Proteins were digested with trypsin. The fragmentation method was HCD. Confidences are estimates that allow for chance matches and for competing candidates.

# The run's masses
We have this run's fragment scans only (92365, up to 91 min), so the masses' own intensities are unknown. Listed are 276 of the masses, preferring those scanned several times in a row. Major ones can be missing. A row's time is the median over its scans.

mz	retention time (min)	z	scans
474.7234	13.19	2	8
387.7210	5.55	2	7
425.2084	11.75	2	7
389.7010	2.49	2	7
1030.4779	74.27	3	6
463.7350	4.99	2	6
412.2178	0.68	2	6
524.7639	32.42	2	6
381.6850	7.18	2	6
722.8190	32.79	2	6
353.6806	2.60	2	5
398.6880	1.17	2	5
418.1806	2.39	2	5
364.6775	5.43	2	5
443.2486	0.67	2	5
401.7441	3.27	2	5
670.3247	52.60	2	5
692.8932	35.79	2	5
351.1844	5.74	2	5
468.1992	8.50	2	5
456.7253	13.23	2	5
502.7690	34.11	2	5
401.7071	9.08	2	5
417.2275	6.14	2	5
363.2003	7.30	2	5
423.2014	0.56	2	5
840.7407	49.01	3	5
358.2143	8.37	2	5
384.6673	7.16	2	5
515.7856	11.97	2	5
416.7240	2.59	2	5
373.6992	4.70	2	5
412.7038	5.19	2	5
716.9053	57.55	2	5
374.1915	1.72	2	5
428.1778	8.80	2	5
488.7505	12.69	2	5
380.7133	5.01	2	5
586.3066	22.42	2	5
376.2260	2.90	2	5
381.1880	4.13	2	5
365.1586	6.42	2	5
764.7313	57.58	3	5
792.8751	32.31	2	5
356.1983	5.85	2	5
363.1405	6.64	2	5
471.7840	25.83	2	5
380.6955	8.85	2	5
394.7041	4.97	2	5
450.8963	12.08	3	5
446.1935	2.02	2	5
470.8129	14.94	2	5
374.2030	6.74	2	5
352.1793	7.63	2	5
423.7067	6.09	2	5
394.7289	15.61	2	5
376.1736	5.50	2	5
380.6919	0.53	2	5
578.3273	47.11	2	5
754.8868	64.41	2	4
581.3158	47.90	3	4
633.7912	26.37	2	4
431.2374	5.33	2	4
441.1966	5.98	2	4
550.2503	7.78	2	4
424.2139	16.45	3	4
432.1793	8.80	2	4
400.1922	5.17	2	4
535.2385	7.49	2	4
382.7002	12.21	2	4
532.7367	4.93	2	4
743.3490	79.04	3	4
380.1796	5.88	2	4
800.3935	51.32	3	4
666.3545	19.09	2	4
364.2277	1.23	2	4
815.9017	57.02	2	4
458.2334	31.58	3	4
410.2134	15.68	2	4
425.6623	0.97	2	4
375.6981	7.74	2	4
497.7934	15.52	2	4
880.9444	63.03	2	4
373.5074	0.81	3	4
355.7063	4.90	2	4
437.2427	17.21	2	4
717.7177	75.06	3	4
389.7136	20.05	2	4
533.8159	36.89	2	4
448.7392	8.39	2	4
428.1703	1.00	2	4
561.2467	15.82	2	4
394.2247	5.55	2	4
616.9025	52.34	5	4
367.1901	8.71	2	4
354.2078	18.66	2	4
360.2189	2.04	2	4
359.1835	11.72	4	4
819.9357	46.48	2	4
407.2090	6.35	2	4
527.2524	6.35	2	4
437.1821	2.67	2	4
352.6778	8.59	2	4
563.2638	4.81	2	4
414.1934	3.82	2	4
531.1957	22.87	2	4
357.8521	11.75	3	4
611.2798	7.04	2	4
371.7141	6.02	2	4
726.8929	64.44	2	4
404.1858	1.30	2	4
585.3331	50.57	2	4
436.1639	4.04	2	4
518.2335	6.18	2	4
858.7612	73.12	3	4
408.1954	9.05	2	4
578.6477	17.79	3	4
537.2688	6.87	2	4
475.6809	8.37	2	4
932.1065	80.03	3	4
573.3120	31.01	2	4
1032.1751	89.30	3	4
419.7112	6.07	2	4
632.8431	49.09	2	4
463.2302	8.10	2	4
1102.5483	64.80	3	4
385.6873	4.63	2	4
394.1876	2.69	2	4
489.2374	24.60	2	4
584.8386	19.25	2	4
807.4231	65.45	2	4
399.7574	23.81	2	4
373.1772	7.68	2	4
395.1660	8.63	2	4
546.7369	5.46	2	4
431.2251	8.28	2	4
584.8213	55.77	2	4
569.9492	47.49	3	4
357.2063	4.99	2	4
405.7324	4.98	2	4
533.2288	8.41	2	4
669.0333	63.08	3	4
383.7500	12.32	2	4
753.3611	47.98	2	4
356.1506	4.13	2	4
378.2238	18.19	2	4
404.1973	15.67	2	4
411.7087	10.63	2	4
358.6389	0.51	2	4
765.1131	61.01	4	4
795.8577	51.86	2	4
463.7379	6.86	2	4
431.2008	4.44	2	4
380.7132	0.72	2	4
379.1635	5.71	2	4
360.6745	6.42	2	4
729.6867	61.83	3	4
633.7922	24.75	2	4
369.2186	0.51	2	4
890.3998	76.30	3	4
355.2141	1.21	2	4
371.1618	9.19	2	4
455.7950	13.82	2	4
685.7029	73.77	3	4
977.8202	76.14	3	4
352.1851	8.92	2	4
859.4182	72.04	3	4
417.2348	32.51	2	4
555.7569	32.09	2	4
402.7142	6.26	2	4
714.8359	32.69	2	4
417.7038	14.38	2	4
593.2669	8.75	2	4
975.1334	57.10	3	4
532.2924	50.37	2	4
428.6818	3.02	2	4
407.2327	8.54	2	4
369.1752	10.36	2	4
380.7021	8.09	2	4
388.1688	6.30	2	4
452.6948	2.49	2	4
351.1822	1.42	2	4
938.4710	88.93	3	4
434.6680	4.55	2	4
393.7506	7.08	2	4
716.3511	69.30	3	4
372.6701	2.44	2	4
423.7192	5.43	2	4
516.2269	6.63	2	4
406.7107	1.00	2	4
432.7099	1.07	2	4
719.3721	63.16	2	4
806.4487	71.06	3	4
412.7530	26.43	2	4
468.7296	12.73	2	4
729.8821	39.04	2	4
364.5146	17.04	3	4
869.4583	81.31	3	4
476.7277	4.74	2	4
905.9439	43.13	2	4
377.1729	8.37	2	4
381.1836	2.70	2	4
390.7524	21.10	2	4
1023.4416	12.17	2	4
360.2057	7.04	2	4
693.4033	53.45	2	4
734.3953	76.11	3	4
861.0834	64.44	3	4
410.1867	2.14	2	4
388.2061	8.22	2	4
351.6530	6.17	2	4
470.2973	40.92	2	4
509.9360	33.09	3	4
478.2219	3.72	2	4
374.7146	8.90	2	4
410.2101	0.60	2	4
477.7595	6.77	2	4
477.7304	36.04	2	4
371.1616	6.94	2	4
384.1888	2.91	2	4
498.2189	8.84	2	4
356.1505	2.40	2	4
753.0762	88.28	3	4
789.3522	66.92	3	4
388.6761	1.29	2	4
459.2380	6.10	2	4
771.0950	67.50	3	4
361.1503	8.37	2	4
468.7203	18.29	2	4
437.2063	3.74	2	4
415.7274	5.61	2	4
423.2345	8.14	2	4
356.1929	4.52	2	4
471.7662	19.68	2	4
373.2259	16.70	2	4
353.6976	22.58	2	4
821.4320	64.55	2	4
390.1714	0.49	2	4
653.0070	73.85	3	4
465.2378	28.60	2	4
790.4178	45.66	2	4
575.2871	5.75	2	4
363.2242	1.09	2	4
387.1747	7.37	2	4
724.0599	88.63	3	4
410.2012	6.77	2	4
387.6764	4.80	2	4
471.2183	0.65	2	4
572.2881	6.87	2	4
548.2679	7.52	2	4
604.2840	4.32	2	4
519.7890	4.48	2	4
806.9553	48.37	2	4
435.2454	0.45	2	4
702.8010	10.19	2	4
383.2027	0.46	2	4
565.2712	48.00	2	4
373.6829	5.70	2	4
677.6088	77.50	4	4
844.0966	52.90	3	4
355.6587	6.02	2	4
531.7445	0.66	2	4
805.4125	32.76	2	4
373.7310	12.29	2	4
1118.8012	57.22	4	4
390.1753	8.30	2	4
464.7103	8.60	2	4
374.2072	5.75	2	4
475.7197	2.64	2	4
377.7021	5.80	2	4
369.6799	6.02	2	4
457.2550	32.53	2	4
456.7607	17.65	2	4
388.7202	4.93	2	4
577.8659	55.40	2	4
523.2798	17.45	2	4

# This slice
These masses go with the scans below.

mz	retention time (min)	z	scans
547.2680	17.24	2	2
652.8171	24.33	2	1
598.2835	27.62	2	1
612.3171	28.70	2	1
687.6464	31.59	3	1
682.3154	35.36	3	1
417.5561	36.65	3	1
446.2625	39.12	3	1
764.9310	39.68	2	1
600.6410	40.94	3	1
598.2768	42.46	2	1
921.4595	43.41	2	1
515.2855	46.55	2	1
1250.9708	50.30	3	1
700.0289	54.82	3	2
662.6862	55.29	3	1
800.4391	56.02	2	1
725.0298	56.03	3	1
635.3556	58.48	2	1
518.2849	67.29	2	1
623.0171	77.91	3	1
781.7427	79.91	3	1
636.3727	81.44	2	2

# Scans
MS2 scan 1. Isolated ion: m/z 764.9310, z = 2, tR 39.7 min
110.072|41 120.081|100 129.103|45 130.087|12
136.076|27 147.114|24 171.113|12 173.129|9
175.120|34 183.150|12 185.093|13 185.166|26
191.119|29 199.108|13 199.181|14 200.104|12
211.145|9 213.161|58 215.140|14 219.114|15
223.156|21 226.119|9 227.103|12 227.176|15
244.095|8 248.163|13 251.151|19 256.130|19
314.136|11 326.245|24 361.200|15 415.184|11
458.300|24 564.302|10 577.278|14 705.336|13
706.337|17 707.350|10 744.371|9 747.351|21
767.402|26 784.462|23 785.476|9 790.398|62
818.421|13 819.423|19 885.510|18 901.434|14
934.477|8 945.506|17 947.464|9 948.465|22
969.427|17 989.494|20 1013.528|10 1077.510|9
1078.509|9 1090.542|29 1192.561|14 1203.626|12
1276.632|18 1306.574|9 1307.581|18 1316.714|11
Possible peptides:
1. VLLLTAQPESGSSVK (secure, 99%)
Annotation: 790.398 is y8, 213.161 is b2, 129.103 is y1-H2O, 1090.542 is y11, 185.166 is a2, 147.114 is y1, 326.245 is b3, 989.494 is y10, 901.434 is y9-NH3, 130.087 is y1-NH3, 1203.626 is y12, 1316.714 is y13, 314.136 is int PES, 564.302 is y6

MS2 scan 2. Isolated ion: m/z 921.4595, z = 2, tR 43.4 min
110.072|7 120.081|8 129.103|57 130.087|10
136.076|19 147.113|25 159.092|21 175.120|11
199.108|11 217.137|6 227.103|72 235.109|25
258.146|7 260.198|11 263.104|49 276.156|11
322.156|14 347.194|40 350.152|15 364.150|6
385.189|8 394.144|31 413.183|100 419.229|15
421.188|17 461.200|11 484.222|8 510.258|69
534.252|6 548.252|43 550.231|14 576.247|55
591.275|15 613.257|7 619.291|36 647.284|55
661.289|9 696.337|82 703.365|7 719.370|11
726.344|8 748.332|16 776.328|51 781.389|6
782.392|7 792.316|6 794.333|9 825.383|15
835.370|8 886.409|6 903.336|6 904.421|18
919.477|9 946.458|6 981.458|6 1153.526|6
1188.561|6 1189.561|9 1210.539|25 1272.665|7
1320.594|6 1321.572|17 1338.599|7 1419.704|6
Possible peptides:
1. KYMFENNLVNEAELK (probable, 90%)
Annotation: 129.103 is y1-H2O, 147.113 is y1, 136.076 is imm(Y), 260.198 is y2, 130.087 is y1-NH3, 120.081 is imm(F), 703.365 is y6

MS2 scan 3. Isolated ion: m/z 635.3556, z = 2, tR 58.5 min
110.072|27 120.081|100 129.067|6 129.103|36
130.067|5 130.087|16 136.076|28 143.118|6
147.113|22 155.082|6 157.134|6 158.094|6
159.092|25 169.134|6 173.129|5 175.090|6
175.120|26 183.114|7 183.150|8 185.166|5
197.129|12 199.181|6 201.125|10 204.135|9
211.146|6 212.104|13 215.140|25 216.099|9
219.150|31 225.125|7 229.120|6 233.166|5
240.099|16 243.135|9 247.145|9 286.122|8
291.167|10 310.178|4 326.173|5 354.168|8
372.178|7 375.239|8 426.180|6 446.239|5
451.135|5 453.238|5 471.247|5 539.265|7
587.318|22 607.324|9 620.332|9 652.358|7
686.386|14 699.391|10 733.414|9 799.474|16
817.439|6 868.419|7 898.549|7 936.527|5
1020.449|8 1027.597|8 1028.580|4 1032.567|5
Possible peptides:
1. EIEVIVPDLSR (secure, 99%)
Annotation: 175.120 is y1, 215.140 is a2, 587.318 is y5, 799.474 is y7, 686.386 is y6, 243.135 is b2, 375.239 is y3, 354.168 is b3-H2O, 898.549 is y8, 225.125 is b2-H2O, 372.178 is b3, 158.094 is y1-NH3, 453.238 is b4-H2O, 471.247 is b4, 326.173 is int PDL

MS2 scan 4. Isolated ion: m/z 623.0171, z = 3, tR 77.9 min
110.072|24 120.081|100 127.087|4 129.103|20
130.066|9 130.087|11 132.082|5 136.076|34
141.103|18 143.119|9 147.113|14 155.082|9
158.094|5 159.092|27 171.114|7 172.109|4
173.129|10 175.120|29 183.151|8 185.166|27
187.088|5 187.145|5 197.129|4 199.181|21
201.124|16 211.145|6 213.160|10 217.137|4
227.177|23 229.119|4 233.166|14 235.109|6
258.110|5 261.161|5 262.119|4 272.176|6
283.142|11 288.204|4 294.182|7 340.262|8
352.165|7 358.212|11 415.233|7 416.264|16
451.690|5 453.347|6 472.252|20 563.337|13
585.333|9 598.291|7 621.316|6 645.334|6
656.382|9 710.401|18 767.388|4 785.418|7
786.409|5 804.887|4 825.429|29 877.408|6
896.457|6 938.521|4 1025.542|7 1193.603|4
Possible peptides:
1. ILILIDSWQEALGGPGGK (secure, 99%)
Annotation: 159.092 is imm(W), 227.177 is b2, 199.181 is a2, 472.252 is y6, 129.103 is y1-H2O, 147.113 is y1, 130.087 is y1-NH3, 358.212 is y4, 656.382 is y8, 585.333 is y7, 340.262 is b3, 785.418 is y9, 415.233 is y5, 896.457 is y10-NH3, 453.347 is b4, 261.161 is y3
Likely also present: IVDSFPGQSIDFFGALR (3+, m/z 623.65): 175.120 is y1, 213.160 is b2, 288.204 is y2, 416.264 is y4, 563.337 is y5, 710.401 is y6, 825.429 is y7, 938.521 is y8, 1025.542 is y9

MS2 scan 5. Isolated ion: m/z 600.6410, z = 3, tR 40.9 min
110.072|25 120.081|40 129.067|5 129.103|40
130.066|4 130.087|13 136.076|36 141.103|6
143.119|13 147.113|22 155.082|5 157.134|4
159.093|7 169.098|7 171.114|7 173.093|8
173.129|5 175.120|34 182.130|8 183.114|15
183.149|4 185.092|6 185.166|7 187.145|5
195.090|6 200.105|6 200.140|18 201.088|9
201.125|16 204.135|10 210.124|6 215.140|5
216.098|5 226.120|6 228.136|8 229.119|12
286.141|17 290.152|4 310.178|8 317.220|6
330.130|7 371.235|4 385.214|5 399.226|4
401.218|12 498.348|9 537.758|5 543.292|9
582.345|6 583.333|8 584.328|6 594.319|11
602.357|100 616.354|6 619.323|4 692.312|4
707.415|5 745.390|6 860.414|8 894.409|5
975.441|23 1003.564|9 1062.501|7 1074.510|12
Possible peptides:
1. QVVGLDLVDDESKPER picked at isotope +1 (probable, 90%)
Annotation: 175.120 is y1, 975.441 is y8, 200.140 is a2, 286.141 is int GLD, 1074.510 is y9, 401.218 is y3, 860.414 is y7, 310.178 is b3-NH3, 228.136 is b2, 330.130 is int VDD, 210.124 is b2-H2O, 745.390 is y6, 707.415 is b7-H2O, 537.758 is y9++, 399.226 is int GLDL

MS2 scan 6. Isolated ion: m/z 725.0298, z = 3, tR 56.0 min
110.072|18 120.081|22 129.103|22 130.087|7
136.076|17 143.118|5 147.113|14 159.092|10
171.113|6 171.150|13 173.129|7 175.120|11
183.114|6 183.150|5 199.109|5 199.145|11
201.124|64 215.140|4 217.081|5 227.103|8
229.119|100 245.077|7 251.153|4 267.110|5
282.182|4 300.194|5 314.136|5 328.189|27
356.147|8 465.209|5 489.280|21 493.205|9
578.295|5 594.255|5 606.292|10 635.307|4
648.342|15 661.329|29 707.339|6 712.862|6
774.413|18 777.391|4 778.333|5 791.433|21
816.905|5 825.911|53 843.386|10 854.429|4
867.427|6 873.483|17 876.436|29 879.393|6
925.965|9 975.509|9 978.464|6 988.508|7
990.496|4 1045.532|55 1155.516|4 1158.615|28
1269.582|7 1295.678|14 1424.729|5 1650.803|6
Possible peptides:
1. DEIVRDDPTNNIPDTIFAK (probable, 90%)
Annotation: 201.124 is y2-NH3, 129.103 is y1-H2O, 120.081 is imm(F), 791.433 is y7, 774.413 is y7-NH3, 147.113 is y1, 843.386 is b7, 245.077 is b2, 1269.582 is b11, 130.087 is y1-NH3, 183.114 is y3++, 978.464 is b17++, 314.136 is int DPT, 217.081 is a2, 1155.516 is b10

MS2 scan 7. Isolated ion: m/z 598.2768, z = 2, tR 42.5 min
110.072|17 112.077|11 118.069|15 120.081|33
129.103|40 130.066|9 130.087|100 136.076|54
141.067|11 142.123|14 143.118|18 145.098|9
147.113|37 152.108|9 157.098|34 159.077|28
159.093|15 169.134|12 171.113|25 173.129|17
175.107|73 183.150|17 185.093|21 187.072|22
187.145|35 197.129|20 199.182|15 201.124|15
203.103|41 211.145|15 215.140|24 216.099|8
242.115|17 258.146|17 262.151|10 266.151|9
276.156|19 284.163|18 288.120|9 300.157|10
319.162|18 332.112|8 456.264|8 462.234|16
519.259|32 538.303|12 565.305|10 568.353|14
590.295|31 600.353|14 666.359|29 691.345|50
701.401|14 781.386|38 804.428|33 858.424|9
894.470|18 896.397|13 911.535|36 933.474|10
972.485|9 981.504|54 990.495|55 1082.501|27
Possible peptides:
1. LGESDEFVGDK (secure, 98%)
Annotation: 130.087 is y1-NH3, 129.103 is y1-H2O, 147.113 is y1, 120.081 is imm(F), 171.113 is b2, 319.162 is y3, 143.118 is a2, 896.397 is y8, 300.157 is b3, 565.305 is y5

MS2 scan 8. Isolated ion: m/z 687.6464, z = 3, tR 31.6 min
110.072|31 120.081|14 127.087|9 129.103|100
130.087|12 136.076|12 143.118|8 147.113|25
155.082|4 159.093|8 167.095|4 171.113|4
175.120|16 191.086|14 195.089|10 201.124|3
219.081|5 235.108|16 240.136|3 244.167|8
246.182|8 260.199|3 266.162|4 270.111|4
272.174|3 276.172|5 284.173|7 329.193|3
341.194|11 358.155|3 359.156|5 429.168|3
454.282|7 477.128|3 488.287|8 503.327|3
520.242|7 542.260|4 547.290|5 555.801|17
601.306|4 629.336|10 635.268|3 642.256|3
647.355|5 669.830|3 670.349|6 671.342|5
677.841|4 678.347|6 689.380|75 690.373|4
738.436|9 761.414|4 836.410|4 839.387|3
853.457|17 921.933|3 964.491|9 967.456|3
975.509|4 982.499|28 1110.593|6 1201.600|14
Possible peptides:
1. M[Oxidation]ADNFQHPEDVEEASVVK (probable, 90%)
Annotation: 129.103 is y1-H2O, 110.072 is imm(H), 147.113 is y1, 120.081 is imm(F), 1201.600 is y11, 191.086 is a2, 130.087 is y1-NH3, 246.182 is y2, 219.081 is b2, 761.414 is y7, 270.111 is b3-CH4SO, 155.082 is b2-CH4SO, 601.306 is y11++, 975.509 is y9, 503.327 is y5, 642.256 is b11-NH3++, 669.830 is y12++, 921.933 is y16++

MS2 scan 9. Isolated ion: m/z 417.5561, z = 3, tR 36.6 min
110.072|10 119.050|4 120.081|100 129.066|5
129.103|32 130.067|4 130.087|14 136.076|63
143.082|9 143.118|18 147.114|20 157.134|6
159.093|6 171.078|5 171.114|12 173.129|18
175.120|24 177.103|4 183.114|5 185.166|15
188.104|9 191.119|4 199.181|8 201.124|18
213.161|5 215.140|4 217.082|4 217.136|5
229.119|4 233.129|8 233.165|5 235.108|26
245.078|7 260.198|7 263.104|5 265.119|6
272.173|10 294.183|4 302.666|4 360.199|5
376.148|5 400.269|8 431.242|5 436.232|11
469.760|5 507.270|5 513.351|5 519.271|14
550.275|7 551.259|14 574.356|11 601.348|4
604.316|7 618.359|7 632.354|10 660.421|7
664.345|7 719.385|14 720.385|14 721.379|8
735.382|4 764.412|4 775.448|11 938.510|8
Possible peptides:
1. NTPYDFLKPR (secure, 99%)
Annotation: 120.081 is imm(F), 136.076 is imm(Y), 175.120 is y1, 775.448 is y6, 272.173 is y2, 188.104 is a2, 938.510 is y7, 400.269 is y3, 660.421 is y5, 469.760 is y7++, 513.351 is y4

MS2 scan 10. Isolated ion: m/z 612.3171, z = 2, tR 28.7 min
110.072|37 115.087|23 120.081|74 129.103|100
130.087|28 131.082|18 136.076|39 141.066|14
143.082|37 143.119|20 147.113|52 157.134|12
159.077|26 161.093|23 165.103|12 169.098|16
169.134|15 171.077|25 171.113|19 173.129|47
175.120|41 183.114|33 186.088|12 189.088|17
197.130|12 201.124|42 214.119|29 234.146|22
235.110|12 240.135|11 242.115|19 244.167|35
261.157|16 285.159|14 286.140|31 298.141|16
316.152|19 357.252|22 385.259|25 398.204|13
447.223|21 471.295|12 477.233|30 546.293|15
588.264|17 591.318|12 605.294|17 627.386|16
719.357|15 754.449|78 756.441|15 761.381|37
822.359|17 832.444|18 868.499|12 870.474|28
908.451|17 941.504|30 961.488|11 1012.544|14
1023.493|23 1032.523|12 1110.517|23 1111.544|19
Possible peptides:
1. LSAGSYVVN[Deamidated]ANK (uncertain, 50%)
2. LSAGSYVVNAN[Deamidated]K (outside chance, 20%)
Localization is not certain.
Annotation for the leading candidate: 129.103 is y1-H2O, 147.113 is y1, 173.129 is a2, 201.124 is b2, 136.076 is imm(Y), 244.167 is a3, 183.114 is b2-H2O, 286.140 is int VN[Deamidated]A, 477.233 is int YVVN[Deamidated], 130.087 is y1-NH3, 447.223 is y4, 261.157 is y2, 546.293 is y5, 398.204 is b5-H2O

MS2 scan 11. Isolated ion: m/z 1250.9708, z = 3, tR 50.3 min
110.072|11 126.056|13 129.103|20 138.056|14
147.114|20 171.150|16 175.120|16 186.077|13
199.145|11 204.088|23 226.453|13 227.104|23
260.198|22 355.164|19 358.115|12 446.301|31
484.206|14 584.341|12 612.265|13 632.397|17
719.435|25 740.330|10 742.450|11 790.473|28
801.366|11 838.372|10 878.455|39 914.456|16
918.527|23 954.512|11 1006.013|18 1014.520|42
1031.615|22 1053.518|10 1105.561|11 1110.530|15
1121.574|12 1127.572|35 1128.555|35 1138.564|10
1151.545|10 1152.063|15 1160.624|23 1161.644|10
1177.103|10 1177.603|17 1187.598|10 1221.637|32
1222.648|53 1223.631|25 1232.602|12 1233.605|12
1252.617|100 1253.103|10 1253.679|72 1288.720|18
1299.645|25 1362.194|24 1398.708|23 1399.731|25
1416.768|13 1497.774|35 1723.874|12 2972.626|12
Possible peptides: no peptide assigned

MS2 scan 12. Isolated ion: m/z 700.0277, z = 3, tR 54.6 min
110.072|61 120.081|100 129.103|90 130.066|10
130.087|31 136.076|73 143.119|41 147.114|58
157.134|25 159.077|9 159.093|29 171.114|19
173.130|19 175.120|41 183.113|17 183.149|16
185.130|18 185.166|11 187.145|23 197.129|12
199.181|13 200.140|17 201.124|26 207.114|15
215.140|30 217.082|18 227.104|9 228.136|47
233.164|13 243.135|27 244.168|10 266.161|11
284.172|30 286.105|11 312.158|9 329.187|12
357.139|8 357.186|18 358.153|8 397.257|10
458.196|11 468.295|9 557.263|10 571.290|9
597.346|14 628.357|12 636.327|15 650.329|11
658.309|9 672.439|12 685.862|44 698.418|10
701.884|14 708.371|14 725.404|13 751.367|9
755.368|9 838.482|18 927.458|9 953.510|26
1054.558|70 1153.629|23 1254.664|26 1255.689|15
Possible peptides:
1. GGLELTDSATVTDLQEAIHK (secure, 99%)
Annotation: 129.103 is y1-H2O, 1054.558 is y9, 110.072 is imm(H), 147.114 is y1, 228.136 is b3, 130.087 is y1-NH3, 284.172 is y2, 1254.664 is y11, 953.510 is y8, 1153.629 is y10, 838.482 is y7, 200.140 is a3, 708.371 is y6-NH3, 725.404 is y6, 266.161 is y2-H2O, 397.257 is y3, 755.368 is b8-H2O, 468.295 is y4

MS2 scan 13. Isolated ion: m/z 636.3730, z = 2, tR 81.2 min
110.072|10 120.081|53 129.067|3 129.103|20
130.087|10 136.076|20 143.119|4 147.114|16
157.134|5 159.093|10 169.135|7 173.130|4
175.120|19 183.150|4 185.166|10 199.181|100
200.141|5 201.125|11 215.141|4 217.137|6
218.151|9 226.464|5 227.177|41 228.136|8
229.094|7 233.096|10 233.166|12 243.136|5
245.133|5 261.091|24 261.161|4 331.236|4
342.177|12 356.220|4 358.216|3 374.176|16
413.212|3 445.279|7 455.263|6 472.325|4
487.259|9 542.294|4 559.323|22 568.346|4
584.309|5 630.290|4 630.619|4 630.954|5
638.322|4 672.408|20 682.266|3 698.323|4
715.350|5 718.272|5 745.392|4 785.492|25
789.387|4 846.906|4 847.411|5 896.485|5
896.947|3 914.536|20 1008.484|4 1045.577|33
Possible peptides:
1. LIMELINNIAK (secure, 99%)
Annotation: 199.181 is a2, 227.177 is b2, 1045.577 is y9, 785.492 is y7, 261.091 is int ME, 559.323 is y5, 129.103 is y1-H2O, 914.536 is y8, 672.408 is y6, 147.114 is y1, 374.176 is int IME, 342.177 is int INN, 201.125 is y2-NH3, 233.096 is int ME-CO, 130.087 is y1-NH3, 218.151 is y2, 487.259 is b4, 228.136 is int IN, 445.279 is y4, 229.094 is int NN, 217.137 is int IM-CO, 455.263 is int LINN, 245.133 is int IM, 243.136 is int EL, 200.141 is y2-H2O, 215.141 is int EL-CO, 356.220 is int ELI, 331.236 is y3, 542.294 is y5-NH3, 358.216 is b3

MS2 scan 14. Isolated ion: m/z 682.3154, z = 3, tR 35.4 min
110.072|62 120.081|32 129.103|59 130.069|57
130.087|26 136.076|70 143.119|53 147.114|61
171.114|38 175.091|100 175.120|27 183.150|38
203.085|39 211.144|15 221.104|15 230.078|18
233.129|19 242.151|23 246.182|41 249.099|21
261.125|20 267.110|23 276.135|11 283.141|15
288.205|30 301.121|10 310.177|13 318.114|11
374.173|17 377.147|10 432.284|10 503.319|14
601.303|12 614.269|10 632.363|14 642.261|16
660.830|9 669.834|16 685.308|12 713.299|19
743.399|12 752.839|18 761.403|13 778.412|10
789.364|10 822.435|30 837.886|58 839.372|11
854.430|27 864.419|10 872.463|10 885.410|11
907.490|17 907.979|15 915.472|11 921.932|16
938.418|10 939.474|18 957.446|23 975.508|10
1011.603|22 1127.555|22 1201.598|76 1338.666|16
Against scan 8, this peptide measures about 15.99 Da lighter. The peaks in common include that scan's y2, y5, y7, y9, y11, y11++, y12++ and y16++. Shifted by that mass: scan 8's b2 to 203.085.
Possible peptides:
1. MADNFQHPEDVEEASVVK (secure, 99%)
Annotation: 175.091 is a2, 1201.598 is y11, 110.072 is imm(H), 147.114 is y1, 129.103 is y1-H2O, 246.182 is y2, 203.085 is b2, 120.081 is imm(F), 130.087 is y1-NH3, 957.446 is y17++, 669.834 is y12++, 921.932 is y16++, 1338.666 is y12, 632.363 is y6, 503.319 is y5, 761.403 is y7, 743.399 is y7-H2O, 601.303 is y11++, 318.114 is b3, 864.419 is y15++, 377.147 is int DNF, 432.284 is y4, 975.508 is y9, 660.830 is y12-H2O++

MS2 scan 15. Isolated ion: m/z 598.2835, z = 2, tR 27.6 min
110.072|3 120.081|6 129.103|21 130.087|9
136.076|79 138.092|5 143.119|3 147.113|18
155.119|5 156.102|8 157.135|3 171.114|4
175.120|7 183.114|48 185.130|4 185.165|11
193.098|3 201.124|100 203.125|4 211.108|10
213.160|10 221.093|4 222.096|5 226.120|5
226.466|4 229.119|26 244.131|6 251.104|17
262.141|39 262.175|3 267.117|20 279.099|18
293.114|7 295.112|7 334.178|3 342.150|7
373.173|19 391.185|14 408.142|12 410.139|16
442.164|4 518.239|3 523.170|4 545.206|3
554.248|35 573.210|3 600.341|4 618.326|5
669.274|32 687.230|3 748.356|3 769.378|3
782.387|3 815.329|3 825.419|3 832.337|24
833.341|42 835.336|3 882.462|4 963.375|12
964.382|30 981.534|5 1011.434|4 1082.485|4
Possible peptides:
1. LADN[Deamidated]YGSGELR (outside chance, 30%)
Annotation: 136.076 is imm(Y), 175.120 is y1, 618.326 is y6, 1082.485 is y10, 1011.434 is y9, 185.130 is b2, 157.135 is a2

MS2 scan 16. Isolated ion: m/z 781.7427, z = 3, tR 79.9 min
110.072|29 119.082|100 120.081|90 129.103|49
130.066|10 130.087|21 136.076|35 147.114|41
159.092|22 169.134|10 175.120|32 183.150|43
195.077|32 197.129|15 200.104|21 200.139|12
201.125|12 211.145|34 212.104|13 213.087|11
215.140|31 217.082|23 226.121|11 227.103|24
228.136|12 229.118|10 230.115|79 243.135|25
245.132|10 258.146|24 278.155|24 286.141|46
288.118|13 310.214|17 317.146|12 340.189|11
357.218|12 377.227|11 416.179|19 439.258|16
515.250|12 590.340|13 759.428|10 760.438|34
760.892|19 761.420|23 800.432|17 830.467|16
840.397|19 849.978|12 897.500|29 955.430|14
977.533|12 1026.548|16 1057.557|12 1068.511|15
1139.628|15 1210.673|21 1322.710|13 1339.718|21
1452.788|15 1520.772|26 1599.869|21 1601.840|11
Possible peptides:
1. TQSEAQVFLEALEHGLGGVVMK (probable, 90%)
Annotation: 120.081 is imm(F), 230.115 is b2, 129.103 is y1-H2O, 147.114 is y1, 760.438 is y8, 110.072 is imm(H), 897.500 is y9, 278.155 is y2, 1210.673 is y12, 1339.718 is y13, 1599.869 is y15, 130.087 is y1-NH3, 416.179 is int QSEA, 800.432 is y15++, 1026.548 is y10, 1139.628 is y11, 1452.788 is y14, 1322.710 is y13-NH3, 590.340 is y6, 212.104 is b2-H2O, 288.118 is int SEA, 228.136 is int GLG, 849.978 is y16++, 317.146 is b3, 1057.557 is y20++, 213.087 is b2-NH3, 377.227 is y3

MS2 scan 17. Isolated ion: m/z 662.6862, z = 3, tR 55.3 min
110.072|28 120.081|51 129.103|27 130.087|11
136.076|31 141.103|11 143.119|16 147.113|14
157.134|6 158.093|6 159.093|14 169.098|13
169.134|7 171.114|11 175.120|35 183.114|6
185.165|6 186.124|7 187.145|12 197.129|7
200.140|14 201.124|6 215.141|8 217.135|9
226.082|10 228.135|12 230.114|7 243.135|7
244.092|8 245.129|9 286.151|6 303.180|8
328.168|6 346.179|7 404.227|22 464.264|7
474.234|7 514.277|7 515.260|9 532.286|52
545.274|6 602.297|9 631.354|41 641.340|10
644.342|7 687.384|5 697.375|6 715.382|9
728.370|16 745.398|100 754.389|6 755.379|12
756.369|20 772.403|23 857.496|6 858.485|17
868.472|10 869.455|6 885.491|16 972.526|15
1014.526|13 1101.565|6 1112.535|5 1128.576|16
Possible peptides:
1. APFTQGLGLENINVQTQR (secure, 99%)
Annotation: 745.398 is y6, 532.286 is y4, 120.081 is imm(F), 631.354 is y5, 175.120 is y1, 772.403 is b8, 404.227 is y3, 858.485 is y7, 1128.576 is b11, 728.370 is y6-NH3, 885.491 is b9, 143.119 is int GL-CO, 972.526 is y8, 200.140 is int NI-CO, 169.098 is b2, 1014.526 is b10, 228.135 is int NI, 755.379 is b8-NH3, 171.114 is int GL, 141.103 is a2, 226.082 is int EN-H2O, 715.382 is b7, 217.135 is int PF-CO, 602.297 is b6, 515.260 is y4-NH3, 245.129 is int PF, 244.092 is int EN, 303.180 is y2, 215.141 is int LE-CO, 644.342 is int PFTQGL, 514.277 is y4-H2O, 346.179 is int PFT, 243.135 is int LE, 474.234 is int PFTQ, 230.114 is int TQ, 1101.565 is y9, 545.274 is b5, 754.389 is b8-H2O, 158.093 is y1-NH3, 328.168 is int PFT-H2O, 857.496 is a9, 697.375 is b7-H2O, 286.151 is y2-NH3, 687.384 is a7

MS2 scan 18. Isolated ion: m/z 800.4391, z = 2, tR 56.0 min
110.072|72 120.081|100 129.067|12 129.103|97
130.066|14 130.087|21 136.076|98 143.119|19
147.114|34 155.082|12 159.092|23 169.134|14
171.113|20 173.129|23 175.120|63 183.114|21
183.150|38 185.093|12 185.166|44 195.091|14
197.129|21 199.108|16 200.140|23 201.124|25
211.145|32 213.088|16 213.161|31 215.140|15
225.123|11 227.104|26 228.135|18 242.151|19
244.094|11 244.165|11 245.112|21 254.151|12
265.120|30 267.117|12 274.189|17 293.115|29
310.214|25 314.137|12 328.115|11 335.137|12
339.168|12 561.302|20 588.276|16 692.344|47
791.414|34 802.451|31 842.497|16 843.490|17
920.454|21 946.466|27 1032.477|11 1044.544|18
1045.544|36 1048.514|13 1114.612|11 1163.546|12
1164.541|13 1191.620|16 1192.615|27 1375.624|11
Possible peptides:
1. LSLQLVSATVPGSDGR (probable, 90%)
Annotation: 175.120 is y1, 1045.544 is y11, 946.466 is y10, 201.124 is b2, 173.129 is a2, 183.114 is b2-H2O, 588.276 is y6

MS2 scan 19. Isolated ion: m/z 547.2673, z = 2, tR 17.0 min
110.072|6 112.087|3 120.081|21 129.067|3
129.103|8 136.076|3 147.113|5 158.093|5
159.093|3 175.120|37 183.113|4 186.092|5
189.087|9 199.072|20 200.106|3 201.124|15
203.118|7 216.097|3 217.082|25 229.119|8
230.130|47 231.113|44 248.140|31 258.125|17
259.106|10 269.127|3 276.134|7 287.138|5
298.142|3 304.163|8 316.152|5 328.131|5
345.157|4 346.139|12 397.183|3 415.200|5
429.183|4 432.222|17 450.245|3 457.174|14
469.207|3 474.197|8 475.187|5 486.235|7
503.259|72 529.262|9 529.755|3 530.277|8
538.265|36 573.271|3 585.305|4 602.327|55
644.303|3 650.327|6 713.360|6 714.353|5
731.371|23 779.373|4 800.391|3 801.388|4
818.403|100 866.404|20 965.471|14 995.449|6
Possible peptides:
1. QFSEVAQER (secure, 99%)
Annotation: 818.403 is y7, 503.259 is y4, 602.327 is y5, 175.120 is y1, 538.265 is precursor-H2O++, 248.140 is a2, 217.082 is int SE, 731.371 is y6, 120.081 is imm(F), 199.072 is int SE-H2O, 432.222 is y3, 258.125 is b2-H2O, 201.124 is int EV-CO, 965.471 is y8, 346.139 is b3-NH3, 259.106 is b2-NH3, 189.087 is int SE-CO, 229.119 is int EV, 304.163 is y2, 474.197 is b4-H2O, 276.134 is b2, 486.235 is y4-NH3, 713.360 is y6-H2O, 287.138 is y2-NH3, 158.093 is y1-NH3, 475.187 is b4-NH3, 316.152 is int SEV, 345.157 is b3-H2O, 585.305 is y5-NH3, 200.106 is int AQ, 800.391 is y7-H2O, 644.303 is b6-H2O, 112.087 is imm(R-NH3), 298.142 is int SEV-H2O, 573.271 is b5-H2O

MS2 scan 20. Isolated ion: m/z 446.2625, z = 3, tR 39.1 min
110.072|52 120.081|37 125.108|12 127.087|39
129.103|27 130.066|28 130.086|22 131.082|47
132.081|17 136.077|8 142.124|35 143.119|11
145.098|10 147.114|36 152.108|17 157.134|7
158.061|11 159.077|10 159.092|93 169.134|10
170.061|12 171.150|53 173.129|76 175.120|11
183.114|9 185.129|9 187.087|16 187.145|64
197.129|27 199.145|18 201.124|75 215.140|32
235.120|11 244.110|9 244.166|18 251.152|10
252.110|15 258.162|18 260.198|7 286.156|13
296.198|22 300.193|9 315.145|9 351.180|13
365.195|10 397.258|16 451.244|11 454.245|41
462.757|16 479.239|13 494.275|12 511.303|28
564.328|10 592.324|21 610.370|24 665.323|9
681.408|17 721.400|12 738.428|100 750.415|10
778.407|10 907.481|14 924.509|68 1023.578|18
Possible peptides:
1. LTVVWGAVNHLK (secure, 99%)
Annotation: 738.428 is y7, 159.092 is imm(W), 173.129 is int TV-CO, 201.124 is int TV, 924.509 is y8, 187.145 is a2, 171.150 is int VV-CO, 110.072 is imm(H), 454.245 is y8-NH3++, 147.114 is y1, 215.140 is b2, 511.303 is y4, 197.129 is b2-H2O, 129.103 is y1-H2O, 610.370 is y5, 296.198 is b3-H2O, 130.086 is y1-NH3, 199.145 is int VV, 1023.578 is y9, 258.162 is int VW-CO, 681.408 is y6, 462.757 is y8++, 397.258 is y3, 252.110 is int NH, 907.481 is y8-NH3, 351.180 is int VNH, 286.156 is int VW, 721.400 is y7-NH3, 494.275 is y4-NH3, 251.152 is int HL, 365.195 is int NHL, 244.110 is int WG, 300.193 is int TVV, 183.114 is int TV-H2O, 315.145 is int WGA, 260.198 is y2

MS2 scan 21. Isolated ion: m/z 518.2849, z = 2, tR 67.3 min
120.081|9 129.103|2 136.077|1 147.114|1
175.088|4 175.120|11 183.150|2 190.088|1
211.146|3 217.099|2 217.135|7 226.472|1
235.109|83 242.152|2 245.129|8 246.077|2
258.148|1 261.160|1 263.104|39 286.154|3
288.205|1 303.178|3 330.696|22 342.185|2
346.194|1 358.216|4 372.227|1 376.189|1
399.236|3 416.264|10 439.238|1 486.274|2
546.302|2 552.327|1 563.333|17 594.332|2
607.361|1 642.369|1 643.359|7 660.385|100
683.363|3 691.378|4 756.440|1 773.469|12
Possible peptides:
1. DFLPFLQR (secure, 99%)
Annotation: 660.385 is y5, 235.109 is a2, 263.104 is b2, 330.696 is y5++, 563.333 is y4, 773.469 is y6, 175.120 is y1, 416.264 is y3, 120.081 is imm(F), 245.129 is int PF, 217.135 is int PF-CO, 643.359 is y5-NH3, 358.216 is int FLP, 303.178 is y2, 286.154 is y2-NH3, 399.236 is y3-NH3, 211.146 is int LP, 183.150 is int LP-CO, 242.152 is int LQ, 486.274 is int PFLQ, 546.302 is y4-NH3, 756.440 is y6-NH3, 376.189 is b3, 261.160 is int FL

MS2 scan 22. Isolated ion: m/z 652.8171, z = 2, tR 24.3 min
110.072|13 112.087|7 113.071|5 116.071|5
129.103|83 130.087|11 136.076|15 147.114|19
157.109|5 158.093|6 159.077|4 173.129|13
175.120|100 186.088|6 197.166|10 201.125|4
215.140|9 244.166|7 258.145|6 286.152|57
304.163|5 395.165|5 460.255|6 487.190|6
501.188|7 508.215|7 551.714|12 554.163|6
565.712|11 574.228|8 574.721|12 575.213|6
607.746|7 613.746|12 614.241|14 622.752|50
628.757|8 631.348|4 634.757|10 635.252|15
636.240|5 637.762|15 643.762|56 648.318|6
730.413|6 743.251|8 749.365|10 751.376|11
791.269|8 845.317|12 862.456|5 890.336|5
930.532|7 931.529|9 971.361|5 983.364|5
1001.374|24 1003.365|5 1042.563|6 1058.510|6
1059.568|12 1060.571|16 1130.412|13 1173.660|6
Possible peptides:
1. GQEQLTGMPSTR (secure, 99%)
Annotation: 175.120 is y1, 749.365 is y7, 112.087 is imm(R-NH3), 158.093 is a2, 186.088 is b2, 460.255 is y4, 648.318 is y6, 862.456 is y8, 157.109 is y1-H2O

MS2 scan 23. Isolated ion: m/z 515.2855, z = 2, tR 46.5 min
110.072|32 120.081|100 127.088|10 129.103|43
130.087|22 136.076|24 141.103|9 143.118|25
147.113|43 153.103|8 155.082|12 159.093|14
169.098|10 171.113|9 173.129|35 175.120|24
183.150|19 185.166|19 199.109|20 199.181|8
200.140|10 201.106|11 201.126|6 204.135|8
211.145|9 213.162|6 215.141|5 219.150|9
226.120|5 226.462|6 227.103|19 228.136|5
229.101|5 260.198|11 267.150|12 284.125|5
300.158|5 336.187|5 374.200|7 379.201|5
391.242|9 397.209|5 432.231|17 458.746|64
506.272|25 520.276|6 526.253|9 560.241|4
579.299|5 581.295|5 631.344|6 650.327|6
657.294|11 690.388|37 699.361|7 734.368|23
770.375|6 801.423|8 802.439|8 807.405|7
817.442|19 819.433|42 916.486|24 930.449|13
Possible peptides:
1. LPEGLEMLK (secure, 99%)
Annotation: 458.746 is y8++, 147.113 is y1, 129.103 is y1-H2O, 819.433 is y7, 690.388 is y6, 916.486 is y8, 130.087 is y1-NH3, 183.150 is a2, 657.294 is int PEGLEM, 260.198 is y2, 211.145 is b2, 391.242 is y3, 526.253 is int PEGLE, 801.423 is y7-H2O, 770.375 is b7, 520.276 is y4, 397.209 is b4, 300.158 is int EGL, 379.201 is b4-H2O, 284.125 is int PEG

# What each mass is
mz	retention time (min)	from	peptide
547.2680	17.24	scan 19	QFSEVAQER
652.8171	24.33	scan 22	GQEQLTGMPSTR
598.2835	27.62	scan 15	LADN[Deamidated]YGSGELR (only a guess)
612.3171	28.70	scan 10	LSAGSYVVN[Deamidated]ANK (uncertain)
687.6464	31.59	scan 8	M[Oxidation]ADNFQHPEDVEEASVVK
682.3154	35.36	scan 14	MADNFQHPEDVEEASVVK
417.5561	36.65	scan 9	NTPYDFLKPR
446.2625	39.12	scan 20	LTVVWGAVNHLK
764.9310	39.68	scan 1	VLLLTAQPESGSSVK
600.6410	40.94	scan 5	QVVGLDLVDDESKPER picked at isotope +1
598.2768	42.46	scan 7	LGESDEFVGDK
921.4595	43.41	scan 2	KYMFENNLVNEAELK
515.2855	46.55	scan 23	LPEGLEMLK
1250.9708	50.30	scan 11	not assigned
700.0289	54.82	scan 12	GGLELTDSATVTDLQEAIHK
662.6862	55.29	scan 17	APFTQGLGLENINVQTQR
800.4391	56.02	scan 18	LSLQLVSATVPGSDGR
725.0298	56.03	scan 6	DEIVRDDPTNNIPDTIFAK
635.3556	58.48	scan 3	EIEVIVPDLSR
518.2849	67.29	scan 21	DFLPFLQR
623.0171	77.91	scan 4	ILILIDSWQEALGGPGGK
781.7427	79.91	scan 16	TQSEAQVFLEALEHGLGGVVMK
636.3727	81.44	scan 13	LIMELINNIAK